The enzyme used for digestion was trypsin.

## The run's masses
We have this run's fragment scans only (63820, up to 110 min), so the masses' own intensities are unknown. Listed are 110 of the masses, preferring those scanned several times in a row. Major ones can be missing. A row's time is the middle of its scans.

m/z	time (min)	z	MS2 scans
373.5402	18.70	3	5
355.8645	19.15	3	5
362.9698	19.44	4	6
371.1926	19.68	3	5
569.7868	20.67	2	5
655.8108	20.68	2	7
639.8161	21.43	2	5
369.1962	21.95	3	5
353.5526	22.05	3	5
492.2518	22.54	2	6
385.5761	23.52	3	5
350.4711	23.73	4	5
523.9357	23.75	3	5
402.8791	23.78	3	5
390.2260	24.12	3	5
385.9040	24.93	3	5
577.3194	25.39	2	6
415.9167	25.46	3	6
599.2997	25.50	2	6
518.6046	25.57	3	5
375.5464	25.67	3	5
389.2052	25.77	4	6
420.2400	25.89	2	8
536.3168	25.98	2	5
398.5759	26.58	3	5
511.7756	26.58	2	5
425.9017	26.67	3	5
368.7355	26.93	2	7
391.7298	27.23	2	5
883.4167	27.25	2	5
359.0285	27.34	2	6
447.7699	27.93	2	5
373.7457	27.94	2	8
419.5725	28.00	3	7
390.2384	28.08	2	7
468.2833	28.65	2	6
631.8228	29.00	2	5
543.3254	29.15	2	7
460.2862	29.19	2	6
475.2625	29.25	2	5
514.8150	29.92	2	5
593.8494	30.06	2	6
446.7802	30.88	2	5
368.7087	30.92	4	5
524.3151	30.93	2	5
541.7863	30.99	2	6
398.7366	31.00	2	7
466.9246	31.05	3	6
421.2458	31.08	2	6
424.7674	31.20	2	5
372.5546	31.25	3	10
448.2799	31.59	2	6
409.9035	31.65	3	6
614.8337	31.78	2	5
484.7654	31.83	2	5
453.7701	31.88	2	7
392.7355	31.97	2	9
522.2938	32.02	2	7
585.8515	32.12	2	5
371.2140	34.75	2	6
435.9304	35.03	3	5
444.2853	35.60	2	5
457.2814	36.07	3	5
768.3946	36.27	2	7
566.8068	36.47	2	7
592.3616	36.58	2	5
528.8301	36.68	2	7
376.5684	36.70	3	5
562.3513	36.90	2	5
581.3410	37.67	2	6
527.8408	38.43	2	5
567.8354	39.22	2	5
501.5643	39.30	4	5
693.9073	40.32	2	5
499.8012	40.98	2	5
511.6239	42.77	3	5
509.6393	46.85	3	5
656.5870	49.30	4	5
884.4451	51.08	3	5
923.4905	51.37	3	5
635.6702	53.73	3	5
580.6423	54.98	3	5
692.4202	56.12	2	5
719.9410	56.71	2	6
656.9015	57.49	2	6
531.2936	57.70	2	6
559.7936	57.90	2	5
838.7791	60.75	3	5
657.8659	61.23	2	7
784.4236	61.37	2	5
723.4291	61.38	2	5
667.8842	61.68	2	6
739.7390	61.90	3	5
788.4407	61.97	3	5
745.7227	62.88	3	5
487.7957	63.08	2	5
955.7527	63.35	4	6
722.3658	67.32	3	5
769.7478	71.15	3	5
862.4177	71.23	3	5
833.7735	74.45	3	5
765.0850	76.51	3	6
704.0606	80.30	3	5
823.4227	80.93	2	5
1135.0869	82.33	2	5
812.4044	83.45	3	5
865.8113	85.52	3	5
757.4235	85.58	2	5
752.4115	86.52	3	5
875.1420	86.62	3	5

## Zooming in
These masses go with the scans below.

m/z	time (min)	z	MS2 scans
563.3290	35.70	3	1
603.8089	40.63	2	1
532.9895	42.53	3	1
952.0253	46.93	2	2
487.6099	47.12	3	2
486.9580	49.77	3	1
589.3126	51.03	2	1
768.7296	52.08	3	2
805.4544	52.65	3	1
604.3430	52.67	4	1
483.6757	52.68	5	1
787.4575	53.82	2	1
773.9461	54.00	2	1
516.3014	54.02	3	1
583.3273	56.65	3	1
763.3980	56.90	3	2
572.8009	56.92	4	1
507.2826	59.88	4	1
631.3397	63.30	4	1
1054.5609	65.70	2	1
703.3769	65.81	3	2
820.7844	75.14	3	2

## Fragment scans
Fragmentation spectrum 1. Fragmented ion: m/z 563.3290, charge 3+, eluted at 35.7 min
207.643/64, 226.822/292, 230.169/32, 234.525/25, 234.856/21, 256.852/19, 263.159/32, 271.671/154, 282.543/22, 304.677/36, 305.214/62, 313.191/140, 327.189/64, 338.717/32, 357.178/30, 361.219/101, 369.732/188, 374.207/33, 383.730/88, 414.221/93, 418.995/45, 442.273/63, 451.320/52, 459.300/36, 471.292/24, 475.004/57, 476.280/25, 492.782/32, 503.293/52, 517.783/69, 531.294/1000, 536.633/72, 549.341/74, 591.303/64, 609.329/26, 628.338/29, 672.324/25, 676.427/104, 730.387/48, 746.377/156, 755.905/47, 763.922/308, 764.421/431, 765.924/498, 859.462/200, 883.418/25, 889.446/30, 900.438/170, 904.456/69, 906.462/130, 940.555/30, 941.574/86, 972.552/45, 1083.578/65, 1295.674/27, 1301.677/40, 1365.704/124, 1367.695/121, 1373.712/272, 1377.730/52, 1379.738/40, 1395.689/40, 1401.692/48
Best match: (+304.21)-GNDRPPAPAGK(+304.21), probability 0.90
Fragment matches: 305.214 cleaved tag, 338.717 y(4)++, 374.207 b(4)++, 414.221 b(5)-NH3++, 451.320 y(1), 471.292 y(7)++, 476.280 b(2), 549.341 y(8)++, 591.303 b(3), 676.427 y(4), 730.387 b(4)-NH3, 941.574 y(7)

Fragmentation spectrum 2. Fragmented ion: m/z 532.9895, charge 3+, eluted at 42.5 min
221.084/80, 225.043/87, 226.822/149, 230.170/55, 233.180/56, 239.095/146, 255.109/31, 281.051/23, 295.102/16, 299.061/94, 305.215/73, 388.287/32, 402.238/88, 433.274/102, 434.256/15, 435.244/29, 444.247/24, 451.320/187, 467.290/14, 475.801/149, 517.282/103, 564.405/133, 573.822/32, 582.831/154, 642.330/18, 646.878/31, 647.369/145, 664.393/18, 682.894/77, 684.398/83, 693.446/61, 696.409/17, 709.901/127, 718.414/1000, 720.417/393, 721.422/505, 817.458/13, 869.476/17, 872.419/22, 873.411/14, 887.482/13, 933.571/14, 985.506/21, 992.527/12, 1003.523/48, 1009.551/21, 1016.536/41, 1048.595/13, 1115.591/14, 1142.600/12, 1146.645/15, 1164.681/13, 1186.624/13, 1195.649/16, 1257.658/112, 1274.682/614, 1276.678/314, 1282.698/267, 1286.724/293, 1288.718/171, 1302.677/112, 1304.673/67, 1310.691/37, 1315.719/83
Best match: (+304.21)-QVDRTELK(+304.21), probability 0.99
Fragment matches: 305.215 cleaved tag, 402.238 b(4)++, 433.274 b(1), 444.247 b(5)-NH3++, 451.320 y(1), 467.290 y(5)-NH3++, 475.801 y(5)++, 517.282 b(6)++, 564.405 y(2), 573.822 b(7)++, 647.369 b(3), 693.446 y(3), 887.482 b(5)-NH3, 933.571 y(5)-NH3, 1016.536 b(6)-NH3, 1048.595 y(6)-NH3, 1146.645 b(7), 1164.681 y(7)

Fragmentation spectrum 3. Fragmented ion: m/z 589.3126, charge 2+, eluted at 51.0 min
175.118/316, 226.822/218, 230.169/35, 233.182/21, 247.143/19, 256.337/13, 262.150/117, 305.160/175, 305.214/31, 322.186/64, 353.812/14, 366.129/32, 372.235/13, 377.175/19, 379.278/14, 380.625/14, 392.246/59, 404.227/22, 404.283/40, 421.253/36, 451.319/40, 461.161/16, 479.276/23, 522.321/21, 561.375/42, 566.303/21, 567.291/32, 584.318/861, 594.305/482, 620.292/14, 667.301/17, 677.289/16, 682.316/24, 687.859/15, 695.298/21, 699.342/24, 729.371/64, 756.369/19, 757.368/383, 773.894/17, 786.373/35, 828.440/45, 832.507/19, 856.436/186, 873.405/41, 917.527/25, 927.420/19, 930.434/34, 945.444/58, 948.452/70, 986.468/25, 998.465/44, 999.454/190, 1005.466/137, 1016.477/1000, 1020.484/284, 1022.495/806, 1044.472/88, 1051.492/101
Best match: (+304.21)-SSDYVFR, probability 0.99
Fragment matches: 175.118 y(1), 247.143 int. VF, 305.160 y(2)-NH3, 305.214 cleaved tag, 322.186 y(2), 366.129 int. SDY, 392.246 b(1), 404.227 y(3)-NH3, 421.253 y(3), 479.276 b(2), 566.303 a(3), 567.291 y(4)-NH3, 584.318 y(4), 594.305 b(3), 682.316 y(5)-NH3, 699.342 y(5), 729.371 a(4), 757.368 b(4), 786.373 y(6), 828.440 a(5), 856.436 b(5)

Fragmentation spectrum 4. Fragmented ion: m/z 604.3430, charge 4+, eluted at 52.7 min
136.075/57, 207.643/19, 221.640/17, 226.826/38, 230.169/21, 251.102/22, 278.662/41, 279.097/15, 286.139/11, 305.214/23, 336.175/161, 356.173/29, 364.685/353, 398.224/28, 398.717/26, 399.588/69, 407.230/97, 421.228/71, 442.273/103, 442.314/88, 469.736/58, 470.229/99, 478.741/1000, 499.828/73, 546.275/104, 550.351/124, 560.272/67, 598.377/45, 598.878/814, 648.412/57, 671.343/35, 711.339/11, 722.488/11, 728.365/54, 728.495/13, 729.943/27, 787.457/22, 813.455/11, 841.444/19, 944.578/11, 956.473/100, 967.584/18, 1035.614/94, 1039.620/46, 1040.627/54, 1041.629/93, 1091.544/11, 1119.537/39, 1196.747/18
Best match: (+304.21)-HNDGLDYVPTDK(+304.21)K(+304.21), probability 0.99
Fragment matches: 136.075 imm. Y, 221.640 b(1)++, 251.102 int. DY-CO, 278.662 b(2)++, 279.097 int. DY, 286.139 int. DGL, 305.214 cleaved tag, 336.175 b(3)++, 356.173 b(4)-NH3++, 364.685 b(4)++, 399.588 y(5)+++, 421.228 b(5)++, 442.273 b(1), 442.314 y(2)++, 469.736 b(6)-H2O++, 470.229 b(6)-NH3++, 478.741 b(6)++, 499.828 y(3)++, 550.351 y(4)++, 560.272 b(7)++, 598.878 y(5)++, 648.412 y(6)++, 671.343 b(3), 711.339 b(4)-NH3, 728.365 b(4), 729.943 y(7)++, 787.457 y(8)++, 813.455 a(5), 841.444 b(5), 956.473 b(6), 1091.544 a(7), 1119.537 b(7), 1196.747 y(5)

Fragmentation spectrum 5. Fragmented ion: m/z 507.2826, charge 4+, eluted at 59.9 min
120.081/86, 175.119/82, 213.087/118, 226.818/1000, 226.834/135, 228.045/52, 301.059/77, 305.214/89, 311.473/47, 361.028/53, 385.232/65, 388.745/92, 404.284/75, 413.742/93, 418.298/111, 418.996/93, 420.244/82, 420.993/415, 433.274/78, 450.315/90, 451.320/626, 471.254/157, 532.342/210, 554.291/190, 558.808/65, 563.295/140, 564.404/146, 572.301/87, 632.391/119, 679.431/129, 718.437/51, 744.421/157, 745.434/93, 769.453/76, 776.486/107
Best match: (+304.21)-DVIHGDTTFEGVK(+304.21), probability 0.99
Fragment matches: 120.081 imm. F, 305.214 cleaved tag, 385.232 b(4)++, 413.742 b(5)++, 420.244 b(1), 451.320 y(1), 471.254 b(6)++, 563.295 b(8)-H2O++, 572.301 b(8)++, 632.391 b(3), 718.437 y(4)-H2O, 769.453 b(4)

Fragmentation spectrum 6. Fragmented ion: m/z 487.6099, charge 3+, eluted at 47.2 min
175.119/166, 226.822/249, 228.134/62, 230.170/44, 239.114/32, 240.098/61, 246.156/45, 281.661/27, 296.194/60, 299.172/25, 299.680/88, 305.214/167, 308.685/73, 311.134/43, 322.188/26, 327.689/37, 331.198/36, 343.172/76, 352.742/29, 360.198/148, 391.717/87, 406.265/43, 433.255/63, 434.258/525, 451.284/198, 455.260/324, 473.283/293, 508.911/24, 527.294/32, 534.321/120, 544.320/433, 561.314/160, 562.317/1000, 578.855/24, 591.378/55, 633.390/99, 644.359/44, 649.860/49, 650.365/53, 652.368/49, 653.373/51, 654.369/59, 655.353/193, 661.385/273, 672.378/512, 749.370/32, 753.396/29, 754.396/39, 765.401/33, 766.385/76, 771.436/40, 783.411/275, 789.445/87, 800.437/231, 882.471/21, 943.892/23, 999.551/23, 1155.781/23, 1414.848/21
Best match: (+304.21)-EQVQQALNAR, probability 0.99
Fragment matches: 175.119 y(1), 228.134 int. QV, 246.156 y(2), 299.172 int. ALN, 305.214 cleaved tag, 343.172 y(3)-NH3, 360.198 y(3), 406.265 a(1), 434.258 b(1), 473.283 y(4), 527.294 y(5)-NH3, 534.321 a(2), 544.320 y(5), 562.317 b(2), 633.390 a(3), 644.359 b(3)-NH3, 655.353 y(6)-NH3, 661.385 b(3), 672.378 y(6), 771.436 b(4)-H2O, 783.411 y(7)-NH3, 789.445 b(4), 800.437 y(7), 882.471 y(8)-NH3

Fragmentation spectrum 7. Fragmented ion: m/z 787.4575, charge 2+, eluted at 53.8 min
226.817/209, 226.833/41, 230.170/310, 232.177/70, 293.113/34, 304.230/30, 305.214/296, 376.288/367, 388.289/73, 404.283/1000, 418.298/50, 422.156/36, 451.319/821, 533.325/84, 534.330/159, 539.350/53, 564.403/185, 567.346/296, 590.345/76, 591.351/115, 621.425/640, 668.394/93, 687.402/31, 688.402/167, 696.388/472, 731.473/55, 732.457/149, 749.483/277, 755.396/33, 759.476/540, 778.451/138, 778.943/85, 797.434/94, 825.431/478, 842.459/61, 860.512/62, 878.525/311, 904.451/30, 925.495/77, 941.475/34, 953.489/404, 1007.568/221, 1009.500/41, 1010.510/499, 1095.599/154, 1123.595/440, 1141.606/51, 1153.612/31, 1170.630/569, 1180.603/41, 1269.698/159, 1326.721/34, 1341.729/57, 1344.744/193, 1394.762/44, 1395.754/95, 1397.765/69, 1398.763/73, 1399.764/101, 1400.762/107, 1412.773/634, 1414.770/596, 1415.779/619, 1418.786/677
Best match: (+304.21)-VYEEQGIK(+304.21), probability 0.99
Fragment matches: 293.113 int. YE, 305.214 cleaved tag, 376.288 a(1), 404.283 b(1), 422.156 int. YEE, 451.319 y(1), 539.350 a(2), 564.403 y(2), 567.346 b(2), 621.425 y(3), 668.394 a(3), 696.388 b(3), 731.473 y(4)-H2O, 732.457 y(4)-NH3, 749.483 y(4), 778.451 parent-H2O++, 778.943 parent-NH3++, 797.434 a(4), 825.431 b(4), 860.512 y(5)-H2O, 878.525 y(5), 925.495 a(5), 953.489 b(5), 1007.568 y(6), 1010.510 b(6), 1095.599 a(7), 1123.595 b(7), 1153.612 y(7)-NH3, 1170.630 y(7)

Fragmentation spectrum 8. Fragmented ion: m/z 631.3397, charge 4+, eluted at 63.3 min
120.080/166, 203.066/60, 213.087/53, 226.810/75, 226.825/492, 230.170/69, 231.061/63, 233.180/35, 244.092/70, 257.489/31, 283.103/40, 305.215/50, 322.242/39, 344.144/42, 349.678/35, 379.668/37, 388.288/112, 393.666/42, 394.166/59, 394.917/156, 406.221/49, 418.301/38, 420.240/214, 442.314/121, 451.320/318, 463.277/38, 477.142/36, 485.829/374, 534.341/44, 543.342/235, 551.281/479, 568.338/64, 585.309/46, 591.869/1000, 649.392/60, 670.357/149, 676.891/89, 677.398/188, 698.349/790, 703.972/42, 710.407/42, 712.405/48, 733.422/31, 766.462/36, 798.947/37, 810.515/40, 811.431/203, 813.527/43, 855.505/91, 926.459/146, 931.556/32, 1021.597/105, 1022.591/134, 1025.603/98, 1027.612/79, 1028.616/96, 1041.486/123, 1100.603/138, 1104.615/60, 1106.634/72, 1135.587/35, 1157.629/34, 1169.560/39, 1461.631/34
Best match: (+304.21)-DMFLDDQGNPDSK(+304.21)K(+304.21), probability 0.99
Fragment matches: 120.080 imm. F, 203.066 int. DS, 213.087 int. PD, 231.061 int. DD, 244.092 int. DQ, 305.215 cleaved tag, 344.144 int. LDD, 394.917 y(5)+++, 420.240 b(1), 442.314 y(2)++, 451.320 y(1), 485.829 y(3)++, 534.341 y(4)-H2O++, 543.342 y(4)++, 551.281 b(2), 591.869 y(5)++, 670.357 a(3), 677.398 y(7)++, 698.349 b(3), 798.947 y(9)++, 811.431 b(4), 926.459 b(5), 1041.486 b(6)

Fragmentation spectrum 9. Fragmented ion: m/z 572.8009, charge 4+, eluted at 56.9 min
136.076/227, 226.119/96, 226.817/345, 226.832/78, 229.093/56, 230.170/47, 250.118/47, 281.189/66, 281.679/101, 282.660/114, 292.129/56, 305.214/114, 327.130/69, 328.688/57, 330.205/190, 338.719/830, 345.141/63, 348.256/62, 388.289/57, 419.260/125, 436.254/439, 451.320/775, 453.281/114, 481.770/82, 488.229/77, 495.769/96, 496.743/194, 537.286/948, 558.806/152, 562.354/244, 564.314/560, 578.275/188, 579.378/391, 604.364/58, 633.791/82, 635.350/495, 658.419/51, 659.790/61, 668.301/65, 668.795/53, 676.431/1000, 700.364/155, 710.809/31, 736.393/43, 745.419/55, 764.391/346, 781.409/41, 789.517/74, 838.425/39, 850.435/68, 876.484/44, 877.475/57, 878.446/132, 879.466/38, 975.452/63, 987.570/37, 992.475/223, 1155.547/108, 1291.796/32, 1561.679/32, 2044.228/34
Best match: (+304.21)-MQAENNYQSELPQK(+304.21), probability 0.60; or (+304.21)-MQAENNYQSEIPQK(+304.21), probability 0.35
I/L variants: identical fragment masses.
Fragment matches under the best match: 136.076 imm. Y, 226.119 int. PQ, 229.093 int. NN, 281.679 y(2)-NH3++, 292.129 int. YQ, 305.214 cleaved tag, 327.130 int. QSE-H2O, 330.205 y(3)-NH3++, 338.719 y(3)++, 345.141 int. QSE, 436.254 b(1), 451.320 y(1), 562.354 y(2)-NH3, 564.314 b(2), 579.378 y(2), 635.350 b(3), 658.419 y(3)-H2O, 676.431 y(3), 736.393 a(4), 764.391 b(4), 789.517 y(4), 975.452 b(6)-NH3, 987.570 y(6)-H2O, 992.475 b(6), 1155.547 b(7)

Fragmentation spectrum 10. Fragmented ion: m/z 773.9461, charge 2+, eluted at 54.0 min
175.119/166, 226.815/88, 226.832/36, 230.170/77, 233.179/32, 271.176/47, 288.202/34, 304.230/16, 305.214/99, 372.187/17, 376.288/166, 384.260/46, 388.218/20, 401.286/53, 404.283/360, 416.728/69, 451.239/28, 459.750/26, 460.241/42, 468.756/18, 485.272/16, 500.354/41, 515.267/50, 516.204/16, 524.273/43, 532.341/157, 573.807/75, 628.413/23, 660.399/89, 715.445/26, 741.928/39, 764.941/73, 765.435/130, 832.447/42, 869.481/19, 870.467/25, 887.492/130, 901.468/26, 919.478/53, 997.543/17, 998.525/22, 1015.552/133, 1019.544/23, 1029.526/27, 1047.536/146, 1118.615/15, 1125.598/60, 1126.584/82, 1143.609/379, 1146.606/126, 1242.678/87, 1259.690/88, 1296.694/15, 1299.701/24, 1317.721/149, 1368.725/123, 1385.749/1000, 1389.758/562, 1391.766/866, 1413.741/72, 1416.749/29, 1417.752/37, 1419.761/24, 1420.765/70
Best match: (+304.21)-VQQDGSQVLLR, probability 0.99
Fragment matches: 175.119 y(1), 271.176 y(2)-NH3, 288.202 y(2), 305.214 cleaved tag, 372.187 int. GSQV, 376.288 a(1), 384.260 y(3)-NH3, 401.286 y(3), 404.283 b(1), 500.354 y(4), 532.341 b(2), 628.413 y(5), 660.399 b(3), 715.445 y(6), 764.941 parent-H2O++, 765.435 parent-NH3++, 832.447 b(5), 869.481 y(8)-H2O, 870.467 y(8)-NH3, 887.492 y(8), 901.468 b(6)-H2O, 919.478 b(6), 997.543 y(9)-H2O, 998.525 y(9)-NH3, 1015.552 y(9), 1019.544 a(7), 1029.526 b(7)-H2O, 1047.536 b(7), 1118.615 a(8), 1125.598 y(10)-H2O, 1126.584 y(10)-NH3, 1143.609 y(10), 1146.606 b(8), 1259.690 b(9)

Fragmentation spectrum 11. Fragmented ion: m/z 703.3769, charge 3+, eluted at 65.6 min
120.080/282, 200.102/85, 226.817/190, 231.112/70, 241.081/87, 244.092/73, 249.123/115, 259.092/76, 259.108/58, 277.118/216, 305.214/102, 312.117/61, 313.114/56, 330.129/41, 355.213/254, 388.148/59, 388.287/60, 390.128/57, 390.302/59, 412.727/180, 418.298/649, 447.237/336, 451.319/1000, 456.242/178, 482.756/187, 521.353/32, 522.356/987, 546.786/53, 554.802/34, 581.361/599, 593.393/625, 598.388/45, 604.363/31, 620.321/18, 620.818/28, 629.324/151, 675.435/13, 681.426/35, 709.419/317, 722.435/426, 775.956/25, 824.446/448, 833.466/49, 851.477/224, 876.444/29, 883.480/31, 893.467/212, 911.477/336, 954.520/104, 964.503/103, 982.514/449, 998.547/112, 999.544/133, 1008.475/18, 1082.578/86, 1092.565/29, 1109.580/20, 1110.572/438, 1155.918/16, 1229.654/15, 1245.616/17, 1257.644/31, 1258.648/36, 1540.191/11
Best match: (+304.21)-LYQDSAQFEEAAK(+304.21), probability 0.99
Fragment matches: 120.080 imm. F, 200.102 int. AQ, 241.081 int. EE-H2O, 244.092 int. QD, 249.123 int. FE-CO, 259.092 int. EE, 259.108 int. FE-H2O, 277.118 int. FE, 305.214 cleaved tag, 312.117 int. EEA-H2O, 330.129 int. EEA, 390.302 a(1), 418.298 b(1), 451.319 y(1), 522.356 y(2), 554.802 y(7)-H2O++, 581.361 b(2), 593.393 y(3), 681.426 a(3), 709.419 b(3), 722.435 y(4), 824.446 b(4), 833.466 y(5)-H2O, 851.477 y(5), 883.480 a(5), 893.467 b(5)-H2O, 911.477 b(5), 954.520 a(6), 964.503 b(6)-H2O, 982.514 b(6), 998.547 y(6), 999.544 y(6) isotope, 1082.578 a(7), 1092.565 b(7)-H2O, 1109.580 y(7)-NH3, 1110.572 b(7), 1229.654 a(8), 1257.644 b(8), 1258.648 b(8) isotope

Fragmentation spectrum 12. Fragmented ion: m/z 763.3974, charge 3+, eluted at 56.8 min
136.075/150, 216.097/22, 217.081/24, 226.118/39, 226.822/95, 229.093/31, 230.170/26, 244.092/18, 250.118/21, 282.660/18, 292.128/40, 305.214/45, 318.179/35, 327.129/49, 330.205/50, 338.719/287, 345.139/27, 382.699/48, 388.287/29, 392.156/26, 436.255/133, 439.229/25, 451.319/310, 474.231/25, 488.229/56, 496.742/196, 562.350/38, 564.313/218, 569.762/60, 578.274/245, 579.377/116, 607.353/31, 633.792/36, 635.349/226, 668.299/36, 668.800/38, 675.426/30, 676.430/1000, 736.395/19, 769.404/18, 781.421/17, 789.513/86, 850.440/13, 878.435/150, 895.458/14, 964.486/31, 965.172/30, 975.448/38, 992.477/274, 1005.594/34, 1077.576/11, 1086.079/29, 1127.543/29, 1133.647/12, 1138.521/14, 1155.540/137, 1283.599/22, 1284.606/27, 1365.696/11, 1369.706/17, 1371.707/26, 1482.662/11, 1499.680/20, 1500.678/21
Best match: (+304.21)-MQAENNYQSELPQK(+304.21), probability 0.60; or (+304.21)-MQAENNYQSEIPQK(+304.21), probability 0.35
I/L variants: identical fragment masses.
Fragment matches under the best match: 136.075 imm. Y, 216.097 int. QS, 217.081 int. SE, 226.118 int. PQ, 229.093 int. NN, 244.092 int. EN, 292.128 int. YQ, 305.214 cleaved tag, 327.129 int. QSE-H2O, 330.205 y(3)-NH3++, 338.719 y(3)++, 345.139 int. QSE, 392.156 int. NNY, 436.255 b(1), 451.319 y(1), 562.350 y(2)-NH3, 564.313 b(2), 579.377 y(2), 607.353 a(3), 635.349 b(3), 676.430 y(3), 789.513 y(4), 850.440 a(5), 878.435 b(5), 964.486 a(6), 975.448 b(6)-NH3, 992.477 b(6), 1005.594 y(6), 1127.543 a(7), 1133.647 y(7), 1138.521 b(7)-NH3, 1155.540 b(7), 1283.599 b(8), 1284.606 b(8) isotope, 1499.680 b(10), 1500.678 b(10) isotope

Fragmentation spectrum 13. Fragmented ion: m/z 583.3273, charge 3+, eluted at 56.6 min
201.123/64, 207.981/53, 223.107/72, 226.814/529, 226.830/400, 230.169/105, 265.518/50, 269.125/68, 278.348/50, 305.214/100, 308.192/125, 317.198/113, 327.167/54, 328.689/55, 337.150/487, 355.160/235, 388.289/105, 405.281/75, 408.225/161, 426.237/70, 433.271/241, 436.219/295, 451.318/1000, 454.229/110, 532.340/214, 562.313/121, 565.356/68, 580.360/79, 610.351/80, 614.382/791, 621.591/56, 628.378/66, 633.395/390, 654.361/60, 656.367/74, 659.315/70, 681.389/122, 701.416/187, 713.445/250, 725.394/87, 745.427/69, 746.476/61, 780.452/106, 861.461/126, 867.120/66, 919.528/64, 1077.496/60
Best match: (+304.21)-QVTIGDESYK(+304.21), probability 0.99
Fragment matches: 305.214 cleaved tag, 405.281 a(1), 433.271 b(1), 451.318 y(1), 532.340 b(2), 614.382 y(2), 633.395 b(3), 701.416 y(3), 746.476 b(4)

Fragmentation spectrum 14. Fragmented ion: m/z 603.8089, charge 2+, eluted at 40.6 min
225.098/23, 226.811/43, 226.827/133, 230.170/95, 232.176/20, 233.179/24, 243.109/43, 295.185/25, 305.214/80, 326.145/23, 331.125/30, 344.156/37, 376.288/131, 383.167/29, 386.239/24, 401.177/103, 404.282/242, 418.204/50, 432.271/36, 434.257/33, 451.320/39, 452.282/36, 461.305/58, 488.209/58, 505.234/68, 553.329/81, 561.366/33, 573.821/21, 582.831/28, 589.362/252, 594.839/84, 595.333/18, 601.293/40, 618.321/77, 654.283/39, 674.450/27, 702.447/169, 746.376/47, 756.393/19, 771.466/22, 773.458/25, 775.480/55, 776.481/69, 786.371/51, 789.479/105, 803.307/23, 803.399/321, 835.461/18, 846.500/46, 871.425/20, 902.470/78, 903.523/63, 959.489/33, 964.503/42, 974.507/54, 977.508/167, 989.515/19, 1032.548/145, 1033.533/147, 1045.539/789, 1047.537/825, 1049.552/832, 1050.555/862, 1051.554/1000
Best match: (+304.21)-FTPQGESH, probability 0.98
Fragment matches: 225.098 y(2)-H2O, 243.109 y(2), 305.214 cleaved tag, 452.282 b(1), 553.329 b(2), 654.283 y(6), 835.461 b(5), 964.503 b(6), 1033.533 b(7)-H2O
Likely interfering peptide: (+304.21)-VGQLSGGER, charge 2, m/z 603.84; its peaks: 418.204 y(4), 461.305 b(2), 505.234 y(5), 589.362 b(3), 618.321 y(6), 702.447 b(4), 746.376 y(7), 789.479 b(5), 803.399 y(8), 846.500 b(6), 903.523 b(7)

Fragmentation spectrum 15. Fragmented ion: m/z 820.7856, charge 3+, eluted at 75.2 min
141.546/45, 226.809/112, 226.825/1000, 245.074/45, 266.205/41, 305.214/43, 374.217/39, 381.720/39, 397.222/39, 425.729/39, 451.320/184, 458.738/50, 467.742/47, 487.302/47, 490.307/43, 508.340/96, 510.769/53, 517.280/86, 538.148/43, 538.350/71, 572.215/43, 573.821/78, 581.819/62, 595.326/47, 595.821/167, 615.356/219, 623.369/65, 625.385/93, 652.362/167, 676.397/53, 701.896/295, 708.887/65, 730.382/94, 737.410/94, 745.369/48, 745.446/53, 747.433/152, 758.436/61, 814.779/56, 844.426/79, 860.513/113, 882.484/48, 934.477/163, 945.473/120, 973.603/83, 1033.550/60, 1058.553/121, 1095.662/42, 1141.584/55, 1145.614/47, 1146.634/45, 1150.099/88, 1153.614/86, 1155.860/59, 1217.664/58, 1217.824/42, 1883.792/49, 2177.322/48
Best match: (+304.21)-LDRDSEGLLVLTNDGALQAR, probability 0.99
Fragment matches: 305.214 cleaved tag, 374.217 y(3), 487.302 y(4), 510.769 b(6)++, 595.821 b(8)++, 615.356 y(6), 652.362 b(9)++, 701.896 b(10)++, 730.382 y(7), 758.436 b(11)++, 814.779 parent-H2O+++, 844.426 y(8), 945.473 y(9), 1058.553 y(10)

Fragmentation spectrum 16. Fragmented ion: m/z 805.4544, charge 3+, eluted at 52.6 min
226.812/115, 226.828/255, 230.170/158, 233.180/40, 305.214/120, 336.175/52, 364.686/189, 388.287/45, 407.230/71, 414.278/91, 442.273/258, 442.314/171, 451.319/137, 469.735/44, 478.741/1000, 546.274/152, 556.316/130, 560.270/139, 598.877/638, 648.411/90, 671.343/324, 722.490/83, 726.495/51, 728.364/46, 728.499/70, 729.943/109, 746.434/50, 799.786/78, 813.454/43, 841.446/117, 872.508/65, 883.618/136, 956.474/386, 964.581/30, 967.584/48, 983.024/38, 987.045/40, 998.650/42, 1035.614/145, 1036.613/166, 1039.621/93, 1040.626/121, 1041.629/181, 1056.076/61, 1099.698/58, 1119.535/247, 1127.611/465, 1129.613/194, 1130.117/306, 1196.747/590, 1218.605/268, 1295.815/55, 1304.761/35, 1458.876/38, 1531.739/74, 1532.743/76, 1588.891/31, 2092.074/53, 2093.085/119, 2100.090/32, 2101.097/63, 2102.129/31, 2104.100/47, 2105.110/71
Same neutral mass as scan 4, at another charge and at about the same time. The peaks in common include that scan's b(6)++, b(7), b(7)++, y(2)++, y(5), y(5)++, y(6)++ and y(7)++.
Best match: (+304.21)-HNDGLDYVPTDK(+304.21)K(+304.21), probability 0.99
Fragment matches: 305.214 cleaved tag, 336.175 b(3)++, 364.686 b(4)++, 414.278 a(1), 442.273 b(1), 442.314 y(2)++, 451.319 y(1), 469.735 b(6)-H2O++, 478.741 b(6)++, 556.316 b(2), 560.270 b(7)++, 598.877 y(5)++, 648.411 y(6)++, 671.343 b(3), 728.364 b(4), 729.943 y(7)++, 746.434 int. PTDK(+304.21), 813.454 a(5), 841.446 b(5), 872.508 y(10)++, 883.618 y(2), 956.474 b(6), 987.045 y(12)++, 998.650 y(3), 1099.698 y(4), 1119.535 b(7), 1196.747 y(5), 1218.605 b(8), 1295.815 y(6), 1458.876 y(7), 1531.739 b(11), 1532.743 b(11) isotope

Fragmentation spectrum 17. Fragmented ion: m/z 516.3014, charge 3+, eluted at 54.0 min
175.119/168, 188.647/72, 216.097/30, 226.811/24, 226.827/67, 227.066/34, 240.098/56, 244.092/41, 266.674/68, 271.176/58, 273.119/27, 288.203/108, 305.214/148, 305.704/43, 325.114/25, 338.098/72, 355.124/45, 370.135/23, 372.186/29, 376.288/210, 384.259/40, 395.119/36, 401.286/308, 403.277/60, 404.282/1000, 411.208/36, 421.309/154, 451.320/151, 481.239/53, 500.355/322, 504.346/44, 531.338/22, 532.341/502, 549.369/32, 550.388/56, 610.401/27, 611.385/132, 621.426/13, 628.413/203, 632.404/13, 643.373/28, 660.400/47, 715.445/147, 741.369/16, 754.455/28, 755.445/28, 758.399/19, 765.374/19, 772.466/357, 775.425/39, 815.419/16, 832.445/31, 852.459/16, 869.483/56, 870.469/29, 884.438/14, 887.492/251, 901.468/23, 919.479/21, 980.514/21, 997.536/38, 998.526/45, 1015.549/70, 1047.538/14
The same neutral mass as scan 10, in a different charge state and at about the same time. Shared peaks include that scan's y(1), y(2), y(3), y(4), y(5), y(6), y(8) and y(9).
Best match: (+304.21)-VQQDGSQVLLR, probability 0.99
Fragment matches: 175.119 y(1), 216.097 int. SQ, 244.092 int. QD, 271.176 y(2)-NH3, 273.119 int. GSQ, 288.203 y(2), 305.214 cleaved tag, 372.186 int. GSQV, 376.288 a(1), 384.259 y(3)-NH3, 401.286 y(3), 404.282 b(1), 500.355 y(4), 504.346 a(2), 532.341 b(2), 611.385 y(5)-NH3, 628.413 y(5), 632.404 a(3), 643.373 b(3)-NH3, 660.400 b(3), 715.445 y(6), 754.455 y(7)-H2O, 755.445 y(7)-NH3, 758.399 b(4)-NH3, 772.466 y(7), 775.425 b(4), 815.419 b(5)-NH3, 832.445 b(5), 869.483 y(8)-H2O, 870.469 y(8)-NH3, 887.492 y(8), 901.468 b(6)-H2O, 919.479 b(6), 997.536 y(9)-H2O, 998.526 y(9)-NH3, 1015.549 y(9), 1047.538 b(7)

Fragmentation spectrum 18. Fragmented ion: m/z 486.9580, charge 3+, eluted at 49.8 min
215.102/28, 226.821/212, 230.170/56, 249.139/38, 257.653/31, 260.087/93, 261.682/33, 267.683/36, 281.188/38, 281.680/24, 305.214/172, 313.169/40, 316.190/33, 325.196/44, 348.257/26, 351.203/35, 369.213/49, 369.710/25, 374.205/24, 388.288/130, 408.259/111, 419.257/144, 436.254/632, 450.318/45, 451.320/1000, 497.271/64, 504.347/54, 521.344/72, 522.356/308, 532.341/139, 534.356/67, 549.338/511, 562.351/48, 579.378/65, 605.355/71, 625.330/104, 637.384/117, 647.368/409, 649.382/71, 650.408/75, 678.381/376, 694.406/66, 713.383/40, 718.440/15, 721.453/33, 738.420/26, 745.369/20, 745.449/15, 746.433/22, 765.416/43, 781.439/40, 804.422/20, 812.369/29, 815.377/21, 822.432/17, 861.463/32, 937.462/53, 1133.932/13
Best match: PLSAQQLAAQK(+304.21), probability 0.99
Fragment matches: 281.680 y(2)-NH3++, 305.214 cleaved tag, 351.203 b(4)-H2O, 369.213 b(4), 451.320 y(1), 497.271 b(5), 562.351 y(2)-NH3, 579.378 y(2), 625.330 b(6), 721.453 y(4), 738.420 b(7)

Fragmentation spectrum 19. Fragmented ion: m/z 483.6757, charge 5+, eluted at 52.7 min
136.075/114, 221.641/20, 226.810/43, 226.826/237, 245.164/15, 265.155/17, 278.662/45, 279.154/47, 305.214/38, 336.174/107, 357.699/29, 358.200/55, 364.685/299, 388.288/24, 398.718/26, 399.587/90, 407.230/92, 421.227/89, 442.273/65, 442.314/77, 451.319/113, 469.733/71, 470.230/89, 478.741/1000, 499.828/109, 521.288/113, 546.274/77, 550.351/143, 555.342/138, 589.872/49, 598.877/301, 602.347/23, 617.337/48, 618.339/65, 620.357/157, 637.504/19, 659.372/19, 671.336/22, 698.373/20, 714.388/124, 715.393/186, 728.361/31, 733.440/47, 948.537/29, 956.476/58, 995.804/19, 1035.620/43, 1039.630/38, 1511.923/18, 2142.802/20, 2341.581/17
The same neutral mass as scan 16, at another charge and at about the same time. Shared peaks include that scan's b(3)++, b(4), b(4)++, b(6), b(6)++, y(1), y(2)++ and y(5)++.
Best match: (+304.21)-HNDGLDYVPTDK(+304.21)K(+304.21), probability 0.99
Fragment matches: 136.075 imm. Y, 221.641 b(1)++, 278.662 b(2)++, 305.214 cleaved tag, 336.174 b(3)++, 364.685 b(4)++, 399.587 y(5)+++, 421.227 b(5)++, 442.273 b(1), 442.314 y(2)++, 451.319 y(1), 469.733 b(6)-H2O++, 470.230 b(6)-NH3++, 478.741 b(6)++, 499.828 y(3)++, 550.351 y(4)++, 589.872 y(5)-H2O++, 598.877 y(5)++, 620.357 y(11)+++, 671.336 b(3), 728.361 b(4), 956.476 b(6)

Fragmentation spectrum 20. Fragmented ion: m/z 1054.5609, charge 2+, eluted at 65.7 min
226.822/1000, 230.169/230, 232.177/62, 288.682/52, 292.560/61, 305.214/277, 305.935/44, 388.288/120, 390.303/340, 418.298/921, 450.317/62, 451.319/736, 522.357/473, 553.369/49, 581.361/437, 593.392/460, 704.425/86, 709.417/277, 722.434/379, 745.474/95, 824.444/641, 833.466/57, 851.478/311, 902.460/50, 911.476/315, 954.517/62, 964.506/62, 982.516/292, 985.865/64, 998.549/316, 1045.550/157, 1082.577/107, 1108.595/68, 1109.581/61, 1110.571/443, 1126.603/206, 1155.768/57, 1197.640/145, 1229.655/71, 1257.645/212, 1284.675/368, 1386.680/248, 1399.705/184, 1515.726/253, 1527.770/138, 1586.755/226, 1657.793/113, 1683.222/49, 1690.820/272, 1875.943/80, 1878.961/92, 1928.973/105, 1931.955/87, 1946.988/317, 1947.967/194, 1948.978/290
The same neutral mass as scan 11, in a different charge state and at about the same time. The peaks in common include scan 11's b(7), b(8), y(1), y(2), y(3), y(4), y(5) and y(6).
Best match: (+304.21)-LYQDSAQFEEAAK(+304.21), probability 0.99
Fragment matches: 305.214 cleaved tag, 390.303 a(1), 418.298 b(1), 451.319 y(1), 522.357 y(2), 553.369 a(2), 581.361 b(2), 593.392 y(3), 704.425 y(4)-H2O, 709.417 b(3), 722.434 y(4), 824.444 b(4), 833.466 y(5)-H2O, 851.478 y(5), 911.476 b(5), 954.517 a(6), 964.506 b(6)-H2O, 982.516 b(6), 998.549 y(6), 1045.550 parent-H2O++, 1082.577 a(7), 1108.595 y(7)-H2O, 1109.581 y(7)-NH3, 1110.571 b(7), 1126.603 y(7), 1197.640 y(8), 1257.645 b(8), 1284.675 y(9), 1386.680 b(9), 1399.705 y(10), 1515.726 b(10), 1527.770 y(11), 1586.755 b(11), 1657.793 b(12), 1690.820 y(12)

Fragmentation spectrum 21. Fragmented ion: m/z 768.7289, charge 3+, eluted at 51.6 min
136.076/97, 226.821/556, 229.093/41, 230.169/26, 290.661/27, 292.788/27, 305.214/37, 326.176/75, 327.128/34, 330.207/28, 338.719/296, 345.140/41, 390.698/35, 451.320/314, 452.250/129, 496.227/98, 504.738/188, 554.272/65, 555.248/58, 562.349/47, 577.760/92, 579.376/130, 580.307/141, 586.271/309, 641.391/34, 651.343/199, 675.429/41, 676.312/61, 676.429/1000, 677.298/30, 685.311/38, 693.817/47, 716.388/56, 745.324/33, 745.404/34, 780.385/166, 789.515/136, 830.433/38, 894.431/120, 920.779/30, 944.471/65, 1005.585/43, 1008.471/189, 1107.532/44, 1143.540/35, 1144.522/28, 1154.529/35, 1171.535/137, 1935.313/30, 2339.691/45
Best match: (+304.21)-M(+15.99)QAENNYQSELPQK(+304.21), probability 0.60; or (+304.21)-M(+15.99)QAENNYQSEIPQK(+304.21), probability 0.35
I/L variants: identical fragment masses.
Fragment matches under the best match: 136.076 imm. Y, 229.093 int. NN, 305.214 cleaved tag, 327.128 int. QSE-H2O, 330.207 y(3)-NH3++, 338.719 y(3)++, 345.140 int. QSE, 451.320 y(1), 452.250 b(1), 562.349 y(2)-NH3, 579.376 y(2), 580.307 b(2), 651.343 b(3), 676.429 y(3), 716.388 b(4)-CH4SO, 780.385 b(4), 789.515 y(4), 830.433 b(5)-CH4SO, 894.431 b(5), 944.471 b(6)-CH4SO, 1005.585 y(6), 1008.471 b(6), 1107.532 b(7)-CH4SO, 1143.540 a(7), 1171.535 b(7)

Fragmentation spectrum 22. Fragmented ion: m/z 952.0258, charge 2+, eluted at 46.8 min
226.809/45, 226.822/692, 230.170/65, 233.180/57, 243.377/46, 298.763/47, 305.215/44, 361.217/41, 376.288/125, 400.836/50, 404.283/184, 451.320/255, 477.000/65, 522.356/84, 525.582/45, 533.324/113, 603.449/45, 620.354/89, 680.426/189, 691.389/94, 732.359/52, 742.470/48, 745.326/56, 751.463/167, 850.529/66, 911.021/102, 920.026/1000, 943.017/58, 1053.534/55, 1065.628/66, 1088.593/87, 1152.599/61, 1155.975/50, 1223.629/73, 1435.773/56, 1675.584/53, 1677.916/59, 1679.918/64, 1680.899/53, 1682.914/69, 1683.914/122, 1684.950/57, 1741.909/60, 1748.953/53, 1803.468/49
Best match: (+304.21)-VESAM(+15.99)SQVAGTAK(+304.21), probability 0.99
Fragment matches: 305.215 cleaved tag, 376.288 a(1), 404.283 b(1), 451.320 y(1), 522.356 y(2), 533.324 b(2), 620.354 b(3), 680.426 y(4), 691.389 b(4), 751.463 y(5), 850.529 y(6), 920.026 parent-CH4SO++, 943.017 parent-H2O++, 1053.534 b(7), 1065.628 y(8), 1088.593 b(8)-CH4SO, 1152.599 b(8), 1223.629 b(9), 1435.773 y(12)-CH4SO

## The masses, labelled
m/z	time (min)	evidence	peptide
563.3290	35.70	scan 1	(+304.21)-GNDRPPAPAGK(+304.21)
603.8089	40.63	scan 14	(+304.21)-FTPQGESH
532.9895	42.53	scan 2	(+304.21)-QVDRTELK(+304.21)
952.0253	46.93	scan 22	(+304.21)-VESAM(+15.99)SQVAGTAK(+304.21)
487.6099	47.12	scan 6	(+304.21)-EQVQQALNAR
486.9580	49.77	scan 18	PLSAQQLAAQK(+304.21)
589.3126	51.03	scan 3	(+304.21)-SSDYVFR
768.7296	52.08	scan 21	(+304.21)-M(+15.99)QAENNYQSELPQK(+304.21) (I or L uncertain)
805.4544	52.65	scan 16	(+304.21)-HNDGLDYVPTDK(+304.21)K(+304.21)
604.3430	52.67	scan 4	(+304.21)-HNDGLDYVPTDK(+304.21)K(+304.21)
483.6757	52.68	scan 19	(+304.21)-HNDGLDYVPTDK(+304.21)K(+304.21)
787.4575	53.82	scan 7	(+304.21)-VYEEQGIK(+304.21)
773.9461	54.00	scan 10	(+304.21)-VQQDGSQVLLR
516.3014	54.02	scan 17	(+304.21)-VQQDGSQVLLR
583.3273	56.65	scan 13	(+304.21)-QVTIGDESYK(+304.21)
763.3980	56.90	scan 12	(+304.21)-MQAENNYQSELPQK(+304.21) (I or L uncertain)
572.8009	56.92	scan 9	(+304.21)-MQAENNYQSELPQK(+304.21) (I or L uncertain)
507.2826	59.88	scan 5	(+304.21)-DVIHGDTTFEGVK(+304.21)
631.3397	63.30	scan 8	(+304.21)-DMFLDDQGNPDSK(+304.21)K(+304.21)
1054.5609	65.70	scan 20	(+304.21)-LYQDSAQFEEAAK(+304.21)
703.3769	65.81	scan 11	(+304.21)-LYQDSAQFEEAAK(+304.21)
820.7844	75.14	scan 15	(+304.21)-LDRDSEGLLVLTNDGALQAR